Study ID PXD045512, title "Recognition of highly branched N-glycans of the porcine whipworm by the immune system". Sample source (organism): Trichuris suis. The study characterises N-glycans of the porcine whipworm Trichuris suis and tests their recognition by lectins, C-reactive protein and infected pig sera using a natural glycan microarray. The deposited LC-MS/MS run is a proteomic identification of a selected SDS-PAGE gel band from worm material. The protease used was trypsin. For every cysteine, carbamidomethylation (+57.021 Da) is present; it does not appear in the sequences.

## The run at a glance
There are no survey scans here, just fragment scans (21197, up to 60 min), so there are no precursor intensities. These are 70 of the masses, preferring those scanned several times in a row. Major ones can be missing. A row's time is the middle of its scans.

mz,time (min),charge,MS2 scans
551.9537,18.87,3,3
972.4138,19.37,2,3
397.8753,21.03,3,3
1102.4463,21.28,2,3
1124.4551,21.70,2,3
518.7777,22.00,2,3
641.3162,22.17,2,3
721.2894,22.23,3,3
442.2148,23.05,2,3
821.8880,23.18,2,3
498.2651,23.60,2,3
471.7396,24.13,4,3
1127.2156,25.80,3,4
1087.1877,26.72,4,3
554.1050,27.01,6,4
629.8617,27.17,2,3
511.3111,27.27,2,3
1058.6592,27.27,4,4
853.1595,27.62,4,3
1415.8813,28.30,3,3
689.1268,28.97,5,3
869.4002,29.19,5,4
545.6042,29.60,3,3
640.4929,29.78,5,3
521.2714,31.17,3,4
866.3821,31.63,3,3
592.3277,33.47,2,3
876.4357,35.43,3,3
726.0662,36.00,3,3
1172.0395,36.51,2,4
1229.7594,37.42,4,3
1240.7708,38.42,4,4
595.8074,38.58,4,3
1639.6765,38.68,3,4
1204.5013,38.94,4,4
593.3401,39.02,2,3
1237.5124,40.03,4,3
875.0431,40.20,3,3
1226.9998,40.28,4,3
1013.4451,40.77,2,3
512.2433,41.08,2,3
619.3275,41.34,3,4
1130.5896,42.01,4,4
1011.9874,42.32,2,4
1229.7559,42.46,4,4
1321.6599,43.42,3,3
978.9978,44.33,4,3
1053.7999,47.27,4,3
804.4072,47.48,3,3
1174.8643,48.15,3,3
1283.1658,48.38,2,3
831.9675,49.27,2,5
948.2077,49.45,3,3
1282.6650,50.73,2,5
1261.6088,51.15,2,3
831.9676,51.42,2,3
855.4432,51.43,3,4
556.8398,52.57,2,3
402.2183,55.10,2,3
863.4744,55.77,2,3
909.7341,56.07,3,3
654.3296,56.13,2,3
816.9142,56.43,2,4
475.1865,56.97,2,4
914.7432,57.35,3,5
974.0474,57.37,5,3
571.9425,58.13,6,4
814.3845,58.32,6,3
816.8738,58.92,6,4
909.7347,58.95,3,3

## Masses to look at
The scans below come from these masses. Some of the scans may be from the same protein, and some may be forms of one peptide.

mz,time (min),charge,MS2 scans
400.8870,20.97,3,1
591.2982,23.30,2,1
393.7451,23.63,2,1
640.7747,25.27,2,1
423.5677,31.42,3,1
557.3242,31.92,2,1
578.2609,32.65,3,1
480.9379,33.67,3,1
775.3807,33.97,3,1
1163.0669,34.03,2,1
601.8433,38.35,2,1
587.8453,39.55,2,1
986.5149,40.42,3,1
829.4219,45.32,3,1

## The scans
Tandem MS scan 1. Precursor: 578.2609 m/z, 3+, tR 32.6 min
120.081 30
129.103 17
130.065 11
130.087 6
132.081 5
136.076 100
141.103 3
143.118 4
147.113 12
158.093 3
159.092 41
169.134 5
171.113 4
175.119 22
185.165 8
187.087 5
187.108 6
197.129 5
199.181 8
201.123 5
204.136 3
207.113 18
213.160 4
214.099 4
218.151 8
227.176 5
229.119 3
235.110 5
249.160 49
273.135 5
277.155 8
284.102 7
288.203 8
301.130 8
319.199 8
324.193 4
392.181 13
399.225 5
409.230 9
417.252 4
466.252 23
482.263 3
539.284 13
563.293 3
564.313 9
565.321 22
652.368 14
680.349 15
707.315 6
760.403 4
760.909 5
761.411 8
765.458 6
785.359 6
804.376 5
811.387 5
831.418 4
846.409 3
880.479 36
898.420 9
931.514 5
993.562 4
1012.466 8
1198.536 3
Best hit: YAWNWNSMDVGPHR - 99%
From: Putative alpha-L-fucosidase (M513_09593, A0A085N419)
Annotation:
- 136.08: immonium Y
- 158.09: y_1-NH3
- 159.09: immonium W
- 175.12: y_1
- 207.11: a_2
- 235.11: b_2
- 273.14: WN-CO internal
- 301.13: WN internal
- 409.23: y_3
- 466.25: y_4
- 565.32: y_5
- 680.35: y_6
- 785.36: y_13(2+)
- 811.39: y_7
- 898.42: y_8
- 1012.47: y_9
- 1198.54: y_10

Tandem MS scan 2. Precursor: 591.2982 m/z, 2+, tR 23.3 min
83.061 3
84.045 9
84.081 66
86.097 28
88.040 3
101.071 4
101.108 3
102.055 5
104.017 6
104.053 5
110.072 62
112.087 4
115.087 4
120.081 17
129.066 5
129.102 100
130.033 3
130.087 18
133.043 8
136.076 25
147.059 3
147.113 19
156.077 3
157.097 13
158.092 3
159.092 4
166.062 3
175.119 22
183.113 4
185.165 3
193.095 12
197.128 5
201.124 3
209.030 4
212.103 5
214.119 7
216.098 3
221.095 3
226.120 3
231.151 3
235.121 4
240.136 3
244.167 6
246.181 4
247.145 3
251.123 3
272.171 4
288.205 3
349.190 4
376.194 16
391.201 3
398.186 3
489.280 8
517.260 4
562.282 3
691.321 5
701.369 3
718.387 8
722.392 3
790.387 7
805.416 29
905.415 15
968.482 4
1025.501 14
Best hit: GVGYSQTIGGSR - 99%
From: Ribosomal protein L15 (M513_09766, A0A085LWH3)
Annotation:
- 84.05: immonium Q-NH3
- 86.10: immonium L/I
- 101.07: immonium Q
- 112.09: immonium R-NH3
- 129.10: a_2
- 136.08: immonium Y
- 157.10: b_2
- 158.09: y_1-NH3
- 175.12: y_1
- 214.12: b_3
- 216.10: SQ internal
- 376.19: y_4
- 489.28: y_5
- 718.39: y_7
- 805.42: y_8
- 968.48: y_9
- 1025.50: y_10

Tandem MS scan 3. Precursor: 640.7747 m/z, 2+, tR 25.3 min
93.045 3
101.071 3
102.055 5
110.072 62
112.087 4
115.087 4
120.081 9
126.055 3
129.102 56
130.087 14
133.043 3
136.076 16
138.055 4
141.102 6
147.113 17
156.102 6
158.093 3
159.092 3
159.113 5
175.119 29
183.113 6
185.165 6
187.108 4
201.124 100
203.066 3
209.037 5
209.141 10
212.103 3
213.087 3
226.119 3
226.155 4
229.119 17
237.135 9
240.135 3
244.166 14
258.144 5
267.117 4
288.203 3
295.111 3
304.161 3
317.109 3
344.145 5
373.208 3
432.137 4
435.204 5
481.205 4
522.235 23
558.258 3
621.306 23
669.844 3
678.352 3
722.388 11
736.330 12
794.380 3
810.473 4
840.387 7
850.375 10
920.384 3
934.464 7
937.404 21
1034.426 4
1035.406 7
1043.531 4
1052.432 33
Best hit: DIDSNDVSMER - 99%
From: Glutathione peroxidase (M513_04264, A0A085NQF5)
Annotation:
- 102.06: immonium E
- 112.09: immonium R-NH3
- 158.09: y_1-NH3
- 159.11: VS-CO internal
- 175.12: y_1
- 187.11: VS internal
- 201.12: a_2
- 203.07: DS internal
- 229.12: b_2
- 304.16: y_2
- 317.11: DSN internal
- 344.15: b_3
- 432.14: DSND internal
- 435.20: y_3
- 522.24: y_4
- 621.31: y_5
- 736.33: y_6
- 850.38: y_7
- 920.38: y_8-NH3
- 937.40: y_8
- 1034.43: y_9-H2O
- 1035.41: y_9-NH3
- 1052.43: y_9

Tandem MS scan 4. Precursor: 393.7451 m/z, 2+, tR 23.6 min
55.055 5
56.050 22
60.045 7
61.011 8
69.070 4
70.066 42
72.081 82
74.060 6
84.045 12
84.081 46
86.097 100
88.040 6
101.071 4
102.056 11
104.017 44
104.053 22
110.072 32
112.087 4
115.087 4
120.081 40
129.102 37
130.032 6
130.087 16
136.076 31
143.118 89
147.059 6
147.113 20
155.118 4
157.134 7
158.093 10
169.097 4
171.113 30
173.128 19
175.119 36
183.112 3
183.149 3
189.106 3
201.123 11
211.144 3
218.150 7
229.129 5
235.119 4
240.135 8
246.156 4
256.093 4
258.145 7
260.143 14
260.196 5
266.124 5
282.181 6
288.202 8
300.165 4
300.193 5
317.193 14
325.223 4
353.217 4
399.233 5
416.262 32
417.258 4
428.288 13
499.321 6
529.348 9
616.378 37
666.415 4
Best hit: KELGALR - 25% / KELGAIR - 25%
These differ only by I and L, which have the same mass.
From: N6-L-threonylcarbamoyladenine synthase (M513_11700, A0A085LR35), if the peptide is right
Annotation, taking the likeliest candidate:
- 84.05: immonium E-H2O
- 84.08: immonium K-NH3
- 86.10: immonium L/I
- 102.06: immonium E
- 112.09: immonium R-NH3
- 158.09: y_1-NH3
- 175.12: y_1
- 240.14: b_2-H2O
- 258.15: b_2
- 288.20: y_2
- 353.22: b_3-H2O
- 399.23: y_4-NH3
- 416.26: y_4
- 529.35: y_5

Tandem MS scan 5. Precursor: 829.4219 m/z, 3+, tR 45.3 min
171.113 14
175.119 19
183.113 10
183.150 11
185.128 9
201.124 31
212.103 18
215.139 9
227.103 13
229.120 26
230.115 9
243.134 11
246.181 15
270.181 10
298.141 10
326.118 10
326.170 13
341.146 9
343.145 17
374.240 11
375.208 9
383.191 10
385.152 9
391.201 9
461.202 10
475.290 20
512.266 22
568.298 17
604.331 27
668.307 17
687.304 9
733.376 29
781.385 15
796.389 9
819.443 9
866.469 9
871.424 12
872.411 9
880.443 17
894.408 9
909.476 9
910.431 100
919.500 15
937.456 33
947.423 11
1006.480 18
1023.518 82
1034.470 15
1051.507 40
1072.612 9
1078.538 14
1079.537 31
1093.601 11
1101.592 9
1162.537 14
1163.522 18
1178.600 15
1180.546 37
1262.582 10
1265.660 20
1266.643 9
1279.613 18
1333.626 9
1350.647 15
Best hit: NPMPEVLEILAVENGFEETQVK - 99%
From: Uncharacterized protein (M513_10967, A0A085MXH2)
Annotation:
- 171.11: AV internal
- 185.13: LA internal
- 201.12: EV-CO internal
- 212.10: b_2
- 215.14: LE-CO internal
- 227.10: PE internal
- 229.12: EV internal
- 230.12: TQ internal
- 243.13: LE internal
- 246.18: y_2
- 326.12: b_3-NH3
- 326.17: PEV internal
- 343.15: b_3
- 374.24: y_3
- 475.29: y_4
- 568.30: PEVLE internal
- 604.33: y_5
- 668.31: b_6
- 733.38: y_6
- 781.39: b_7
- 880.44: y_7
- 910.43: b_8
- 937.46: y_8
- 1006.48: b_9-NH3
- 1023.52: b_9
- 1034.47: y_9-NH3
- 1051.51: y_9
- 1162.54: y_10-H2O
- 1163.52: y_10-NH3
- 1180.55: y_10
- 1262.58: y_11-NH3
- 1279.61: y_11
- 1333.63: y_12-NH3
- 1350.65: y_12

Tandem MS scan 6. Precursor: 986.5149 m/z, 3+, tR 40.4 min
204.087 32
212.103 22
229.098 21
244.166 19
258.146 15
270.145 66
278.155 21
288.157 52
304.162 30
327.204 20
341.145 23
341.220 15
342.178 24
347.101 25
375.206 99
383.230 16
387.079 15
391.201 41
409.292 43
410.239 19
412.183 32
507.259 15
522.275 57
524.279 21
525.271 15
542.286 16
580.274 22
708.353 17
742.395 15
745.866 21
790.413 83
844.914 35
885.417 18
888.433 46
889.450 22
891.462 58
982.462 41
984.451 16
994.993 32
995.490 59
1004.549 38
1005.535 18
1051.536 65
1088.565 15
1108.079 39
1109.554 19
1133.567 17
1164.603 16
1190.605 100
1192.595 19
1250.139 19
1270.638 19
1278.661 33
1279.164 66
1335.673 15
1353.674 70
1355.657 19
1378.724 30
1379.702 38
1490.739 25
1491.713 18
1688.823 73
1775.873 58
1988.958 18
Best hit: TVSLGGNLLLNVSPTHYGEITPIFEER with an M+1 precursor - 85% / TVSLGGN(+0.98)LLLNVSPTHYGEITPIFEER - 10%
The extra dalton could be deamidation or an isotope peak.
From: Putative alpha-L-fucosidase (M513_09593, A0A085N419)
Annotation, taking the likeliest candidate:
- 258.15: SLG internal
- 270.15: b_3-H2O
- 288.16: b_3
- 304.16: y_2
- 327.20: LNV internal
- 341.22: NLL internal
- 342.18: LGGN internal
- 383.23: b_4-H2O
- 580.27: y_4
- 742.40: b_8
- 745.87: y_12(2+)
- 790.41: y_6
- 844.91: y_14(2+)
- 888.43: y_15(2+)
- 891.46: y_7
- 994.99: y_17(2+)
- 995.49: y_17(2+)+i
- 1004.55: y_8
- 1051.54: y_18(2+)
- 1108.08: y_19(2+)
- 1133.57: y_9
- 1164.60: y_20(2+)
- 1190.61: y_10
- 1250.14: y_22(2+)
- 1278.66: y_23(2+)
- 1279.16: y_23(2+)+i
- 1335.67: y_11-H2O
- 1353.67: y_11
- 1378.72: y_25(2+)
- 1490.74: y_12
- 1688.82: y_14
- 1775.87: y_15
- 1988.96: y_17

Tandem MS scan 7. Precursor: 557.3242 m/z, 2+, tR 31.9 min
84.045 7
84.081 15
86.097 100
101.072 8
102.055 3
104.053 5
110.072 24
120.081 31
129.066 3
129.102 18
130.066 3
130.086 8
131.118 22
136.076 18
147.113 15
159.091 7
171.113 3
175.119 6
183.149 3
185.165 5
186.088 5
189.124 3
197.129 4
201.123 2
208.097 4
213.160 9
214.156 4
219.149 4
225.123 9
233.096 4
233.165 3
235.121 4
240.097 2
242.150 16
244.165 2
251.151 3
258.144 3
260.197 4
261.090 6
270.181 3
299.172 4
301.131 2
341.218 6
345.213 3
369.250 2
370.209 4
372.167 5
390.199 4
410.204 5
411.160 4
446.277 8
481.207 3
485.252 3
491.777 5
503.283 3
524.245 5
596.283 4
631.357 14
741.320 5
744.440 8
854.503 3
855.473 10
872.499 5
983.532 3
Best hit: LQQIGQWLK - 95%
From: Putative alpha-L-fucosidase (M513_09593, A0A085N419)
Annotation:
- 84.05: immonium Q-NH3
- 84.08: immonium K-NH3
- 86.10: immonium L/I
- 101.07: immonium Q
- 129.10: y_1-H2O
- 130.09: y_1-NH3
- 147.11: y_1
- 159.09: immonium W
- 171.11: IG internal
- 186.09: GQ internal
- 214.16: a_2
- 225.12: b_2-NH3
- 242.15: b_2
- 260.20: y_2
- 299.17: QIG internal
- 370.21: b_3
- 372.17: GQW internal
- 446.28: y_3
- 485.25: IGQW internal
- 631.36: y_5
- 744.44: y_6
- 855.47: y_7-NH3
- 872.50: y_7
- 983.53: y_8-NH3

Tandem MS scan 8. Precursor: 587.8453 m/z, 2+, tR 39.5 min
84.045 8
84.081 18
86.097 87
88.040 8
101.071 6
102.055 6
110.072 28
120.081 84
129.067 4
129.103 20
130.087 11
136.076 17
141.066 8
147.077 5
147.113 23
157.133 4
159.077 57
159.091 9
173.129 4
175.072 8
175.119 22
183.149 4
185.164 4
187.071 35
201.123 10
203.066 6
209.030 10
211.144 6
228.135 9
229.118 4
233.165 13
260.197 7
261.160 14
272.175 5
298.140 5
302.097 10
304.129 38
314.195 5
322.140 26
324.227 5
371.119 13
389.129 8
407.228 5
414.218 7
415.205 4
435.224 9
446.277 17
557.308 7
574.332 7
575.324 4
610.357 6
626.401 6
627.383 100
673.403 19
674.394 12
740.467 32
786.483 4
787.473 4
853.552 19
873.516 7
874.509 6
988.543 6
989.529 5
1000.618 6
Best hit: SSFLLPLLQ(+0.98)R - 95%
From: Putative alpha-L-fucosidase (M513_09593, A0A085N419)
Annotation:
- 86.10: immonium L/I
- 120.08: immonium F
- 147.08: a_2
- 175.07: b_2
- 175.12: y_1
- 183.15: LP-CO internal
- 211.14: LP internal
- 233.17: FL-CO internal
- 261.16: FL internal
- 304.13: b_3-H2O
- 314.20: y_5(2+)
- 322.14: b_3
- 324.23: LLP internal
- 407.23: a_4
- 435.22: b_4
- 610.36: y_5-NH3
- 627.38: y_5
- 740.47: y_6
- 853.55: y_7
- 1000.62: y_8

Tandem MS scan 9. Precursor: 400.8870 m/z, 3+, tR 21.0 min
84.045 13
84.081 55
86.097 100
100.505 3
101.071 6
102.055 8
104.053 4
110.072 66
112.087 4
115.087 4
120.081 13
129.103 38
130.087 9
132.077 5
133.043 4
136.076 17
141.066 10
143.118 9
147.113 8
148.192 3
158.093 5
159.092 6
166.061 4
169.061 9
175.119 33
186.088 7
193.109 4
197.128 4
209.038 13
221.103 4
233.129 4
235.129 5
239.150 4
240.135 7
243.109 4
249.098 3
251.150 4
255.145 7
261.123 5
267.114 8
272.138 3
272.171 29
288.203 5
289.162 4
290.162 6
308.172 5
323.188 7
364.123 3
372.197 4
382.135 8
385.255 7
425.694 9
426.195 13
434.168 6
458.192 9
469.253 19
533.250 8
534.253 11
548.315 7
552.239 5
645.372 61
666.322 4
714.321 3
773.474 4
Best hit: ANNQKPYLPR - 99%
From: Spectrin beta chain (M513_03867, A0A085MDD0)
Annotation:
- 84.05: immonium Q-NH3
- 84.08: immonium K-NH3
- 86.10: immonium L/I
- 101.07: immonium Q
- 112.09: immonium R-NH3
- 136.08: immonium Y
- 158.09: a_2
- 169.06: b_2-NH3
- 175.12: y_1
- 186.09: b_2
- 255.15: y_2-NH3
- 272.14: a_3
- 272.17: y_2
- 323.19: y_5(2+)
- 385.26: y_3
- 548.32: y_4
- 645.37: y_5
- 773.47: y_6

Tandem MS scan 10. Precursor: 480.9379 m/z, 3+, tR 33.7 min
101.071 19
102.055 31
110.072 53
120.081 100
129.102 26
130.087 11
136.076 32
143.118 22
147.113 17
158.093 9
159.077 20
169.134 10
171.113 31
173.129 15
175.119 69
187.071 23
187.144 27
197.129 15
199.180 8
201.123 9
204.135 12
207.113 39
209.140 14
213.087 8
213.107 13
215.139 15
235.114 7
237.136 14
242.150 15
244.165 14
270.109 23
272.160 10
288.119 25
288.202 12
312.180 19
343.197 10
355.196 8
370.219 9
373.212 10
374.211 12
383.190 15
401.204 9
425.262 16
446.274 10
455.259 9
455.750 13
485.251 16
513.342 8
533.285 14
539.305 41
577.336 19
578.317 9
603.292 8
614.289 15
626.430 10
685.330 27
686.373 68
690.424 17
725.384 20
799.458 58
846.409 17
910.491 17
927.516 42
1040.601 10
Best hit: LGETLQLFNLHR - 99%
From: Spectrin beta chain (M513_03867, A0A085MDD0)
Annotation:
- 101.07: immonium Q
- 102.06: immonium E
- 110.07: immonium H
- 120.08: immonium F
- 143.12: a_2
- 158.09: y_1-NH3
- 159.08: GE-CO internal
- 171.11: b_2
- 175.12: y_1
- 187.07: GE internal
- 187.14: TL-CO internal
- 197.13: TL-H2O internal
- 215.14: TL internal
- 242.15: LQ internal
- 270.11: GET-H2O internal
- 272.16: a_3
- 288.12: GET internal
- 312.18: y_2
- 343.20: TLQ internal
- 383.19: b_4-H2O
- 401.20: b_4
- 425.26: y_3
- 455.75: y_7-NH3(2+)
- 539.31: y_4
- 686.37: y_5
- 799.46: y_6
- 910.49: y_7-NH3
- 927.52: y_7
- 1040.60: y_8

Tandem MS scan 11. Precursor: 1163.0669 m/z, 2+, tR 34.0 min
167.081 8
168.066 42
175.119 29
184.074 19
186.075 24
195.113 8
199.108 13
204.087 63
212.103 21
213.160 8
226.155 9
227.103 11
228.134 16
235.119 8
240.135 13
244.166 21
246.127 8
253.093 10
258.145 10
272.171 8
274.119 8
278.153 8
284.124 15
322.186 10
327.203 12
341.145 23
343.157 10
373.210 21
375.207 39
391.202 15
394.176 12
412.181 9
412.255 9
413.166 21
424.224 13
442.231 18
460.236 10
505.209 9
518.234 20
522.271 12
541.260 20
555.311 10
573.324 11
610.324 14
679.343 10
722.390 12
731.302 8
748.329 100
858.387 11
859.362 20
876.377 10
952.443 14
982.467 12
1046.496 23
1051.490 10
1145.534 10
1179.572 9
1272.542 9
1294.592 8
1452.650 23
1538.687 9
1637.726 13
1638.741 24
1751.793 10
Best hit: VQISCVVEDDKVGTDFLEDR with an M+1 precursor - 75%
From: Elongation factor 1-beta (M514_11507, A0A085NS56), if the peptide is right
Annotation:
- 175.12: y_1
- 228.13: b_2
- 679.34: y_5
- 952.44: y_8
- 1051.49: y_9
- 1145.53: b_10
- 1538.69: y_13

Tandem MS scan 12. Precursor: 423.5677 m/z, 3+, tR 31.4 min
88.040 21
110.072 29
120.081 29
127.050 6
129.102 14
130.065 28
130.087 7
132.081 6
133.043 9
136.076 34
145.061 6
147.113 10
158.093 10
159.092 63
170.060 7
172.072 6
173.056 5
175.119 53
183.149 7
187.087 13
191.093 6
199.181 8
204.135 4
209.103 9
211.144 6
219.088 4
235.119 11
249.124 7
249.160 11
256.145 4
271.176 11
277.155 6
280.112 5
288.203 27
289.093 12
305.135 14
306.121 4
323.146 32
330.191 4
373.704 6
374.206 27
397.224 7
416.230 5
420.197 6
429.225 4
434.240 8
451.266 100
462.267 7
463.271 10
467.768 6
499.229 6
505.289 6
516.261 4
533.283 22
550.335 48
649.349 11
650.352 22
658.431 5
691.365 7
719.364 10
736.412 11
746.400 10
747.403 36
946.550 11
Best hit: NAHPLWVYLR - 99%
From: Glutathione peroxidase (M513_04264, A0A085NQF5)
Annotation:
- 110.07: immonium H
- 136.08: immonium Y
- 158.09: a_2
- 159.09: immonium W
- 175.12: y_1
- 183.15: PL-CO internal
- 209.10: AH internal
- 211.14: PL internal
- 235.12: HP internal
- 249.16: YL-CO internal
- 271.18: y_2-NH3
- 277.16: YL internal
- 288.20: y_2
- 305.14: b_3-H2O
- 306.12: b_3-NH3
- 323.15: b_3
- 397.22: PLW internal
- 420.20: b_4
- 434.24: y_3-NH3
- 451.27: y_3
- 505.29: a_5
- 516.26: b_5-NH3
- 533.28: b_5
- 550.34: y_4
- 691.37: a_6
- 719.36: b_6
- 736.41: y_5
- 946.55: y_7

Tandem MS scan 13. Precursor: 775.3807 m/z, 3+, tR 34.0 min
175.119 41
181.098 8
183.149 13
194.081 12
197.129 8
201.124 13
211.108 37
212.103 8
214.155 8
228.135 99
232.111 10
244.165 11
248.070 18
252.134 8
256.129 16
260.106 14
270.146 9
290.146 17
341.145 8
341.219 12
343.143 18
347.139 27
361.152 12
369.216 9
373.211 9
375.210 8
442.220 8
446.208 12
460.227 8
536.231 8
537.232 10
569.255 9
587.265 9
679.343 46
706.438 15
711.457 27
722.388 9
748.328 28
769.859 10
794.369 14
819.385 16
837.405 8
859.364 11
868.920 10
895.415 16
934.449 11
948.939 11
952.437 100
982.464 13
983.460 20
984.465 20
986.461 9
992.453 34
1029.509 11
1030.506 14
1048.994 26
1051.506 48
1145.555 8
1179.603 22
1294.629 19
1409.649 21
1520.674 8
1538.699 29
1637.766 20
Best hit: VQISCVVEDDKVGTDFLEDR - 90%
From: Elongation factor 1-beta (M514_11507, A0A085NS56)
Annotation:
- 175.12: y_1
- 201.12: IS internal
- 211.11: b_2-NH3
- 228.14: b_2
- 232.11: CV-CO internal
- 248.07: SC internal
- 260.11: CV internal
- 290.15: y_2
- 341.22: b_3
- 343.14: ISC-H2O internal
- 347.14: SCV internal
- 361.15: ISC internal
- 446.21: SCVV internal
- 679.34: y_5
- 769.86: y_13(2+)
- 794.37: y_6
- 819.39: y_14(2+)
- 868.92: y_15(2+)
- 895.42: y_7
- 948.94: y_16(2+)
- 952.44: y_8
- 992.45: y_17(2+)
- 1048.99: y_18(2+)
- 1051.51: y_9
- 1179.60: y_10
- 1294.63: y_11
- 1409.65: y_12
- 1538.70: y_13
- 1637.77: y_14

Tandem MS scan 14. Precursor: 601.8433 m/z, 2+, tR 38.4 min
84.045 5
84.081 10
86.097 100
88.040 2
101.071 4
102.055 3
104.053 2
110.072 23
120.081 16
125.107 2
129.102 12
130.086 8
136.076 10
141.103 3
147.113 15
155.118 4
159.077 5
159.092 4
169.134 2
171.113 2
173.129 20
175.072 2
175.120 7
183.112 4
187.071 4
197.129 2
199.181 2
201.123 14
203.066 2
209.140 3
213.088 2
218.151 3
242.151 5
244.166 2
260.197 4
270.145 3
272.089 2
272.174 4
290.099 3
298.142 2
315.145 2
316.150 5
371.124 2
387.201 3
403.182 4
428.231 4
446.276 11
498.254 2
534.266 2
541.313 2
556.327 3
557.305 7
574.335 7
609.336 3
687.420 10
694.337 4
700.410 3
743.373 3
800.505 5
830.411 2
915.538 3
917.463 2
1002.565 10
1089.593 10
Best hit: LSSDLLQWIK - 99%
From: Spectrin beta chain (M513_03867, A0A085MDD0)
Annotation:
- 84.05: immonium Q-NH3
- 84.08: immonium K-NH3
- 86.10: immonium L/I
- 88.04: immonium D
- 101.07: immonium Q
- 129.10: y_1-H2O
- 130.09: y_1-NH3
- 147.11: y_1
- 159.09: immonium W
- 173.13: a_2
- 175.07: SS internal
- 183.11: b_2-H2O
- 201.12: b_2
- 203.07: SD internal
- 242.15: LQ internal
- 260.20: y_2
- 270.15: b_3-H2O
- 272.09: SSD-H2O internal
- 290.10: SSD internal
- 298.14: SDL-H2O internal
- 315.15: QW internal
- 316.15: SDL internal
- 403.18: b_4
- 428.23: LQW internal
- 446.28: y_3
- 498.25: b_5-H2O
- 541.31: LLQW internal
- 556.33: y_4-H2O
- 557.31: y_4-NH3
- 574.34: y_4
- 687.42: y_5
- 800.51: y_6
- 915.54: y_7
- 1002.57: y_8
- 1089.59: y_9

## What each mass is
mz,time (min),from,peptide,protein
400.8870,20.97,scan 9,ANNQKPYLPR,Spectrin beta chain (A0A085MDD0)
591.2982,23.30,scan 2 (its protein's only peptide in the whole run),GVGYSQTIGGSR,Ribosomal protein L15 (A0A085LWH3) (rests on one peptide)
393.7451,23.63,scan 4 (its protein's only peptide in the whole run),KELGALR (only a guess),"N6-L-threonylcarbamoyladenine synthase (A0A085LR35), if the peptide is right (rests on one peptide)"
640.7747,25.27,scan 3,DIDSNDVSMER,Glutathione peroxidase (A0A085NQF5)
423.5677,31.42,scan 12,NAHPLWVYLR,Glutathione peroxidase (A0A085NQF5)
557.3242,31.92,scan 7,LQQIGQWLK,Putative alpha-L-fucosidase (A0A085N419)
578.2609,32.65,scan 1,YAWNWNSMDVGPHR,Putative alpha-L-fucosidase (A0A085N419)
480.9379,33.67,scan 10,LGETLQLFNLHR,Spectrin beta chain (A0A085MDD0)
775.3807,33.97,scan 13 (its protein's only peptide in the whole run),VQISCVVEDDKVGTDFLEDR,Elongation factor 1-beta (A0A085NS56) (rests on one peptide)
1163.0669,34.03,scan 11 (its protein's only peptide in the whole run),VQISCVVEDDKVGTDFLEDR with an M+1 precursor (uncertain),"Elongation factor 1-beta (A0A085NS56), if the peptide is right (rests on one peptide)"
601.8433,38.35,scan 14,LSSDLLQWIK,Spectrin beta chain (A0A085MDD0)
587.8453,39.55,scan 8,SSFLLPLLQ(+0.98)R,Putative alpha-L-fucosidase (A0A085N419)
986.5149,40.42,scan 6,TVSLGGNLLLNVSPTHYGEITPIFEER with an M+1 precursor,Putative alpha-L-fucosidase (A0A085N419)
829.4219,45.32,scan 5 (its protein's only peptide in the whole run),NPMPEVLEILAVENGFEETQVK,Uncharacterized protein (A0A085MXH2) (rests on one peptide)

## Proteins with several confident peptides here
- Scans 1, 6, 7 and 8: 4 peptides of Putative alpha-L-fucosidase (M513_09593, A0A085N419). These scans cover residues 135-148, 314-349 and 380-389 of its 466 residues.
- Scans 3 and 12: 2 peptides of Glutathione peroxidase (M513_04264, A0A085NQF5). These scans cover residues 45-55 and 141-150 of its 804 residues.
- Scans 9, 10 and 14: 3 peptides of Spectrin beta chain (M513_03867, A0A085MDD0). These scans cover residues 351-360, 416-425 and 1739-1750 of its 2483 residues.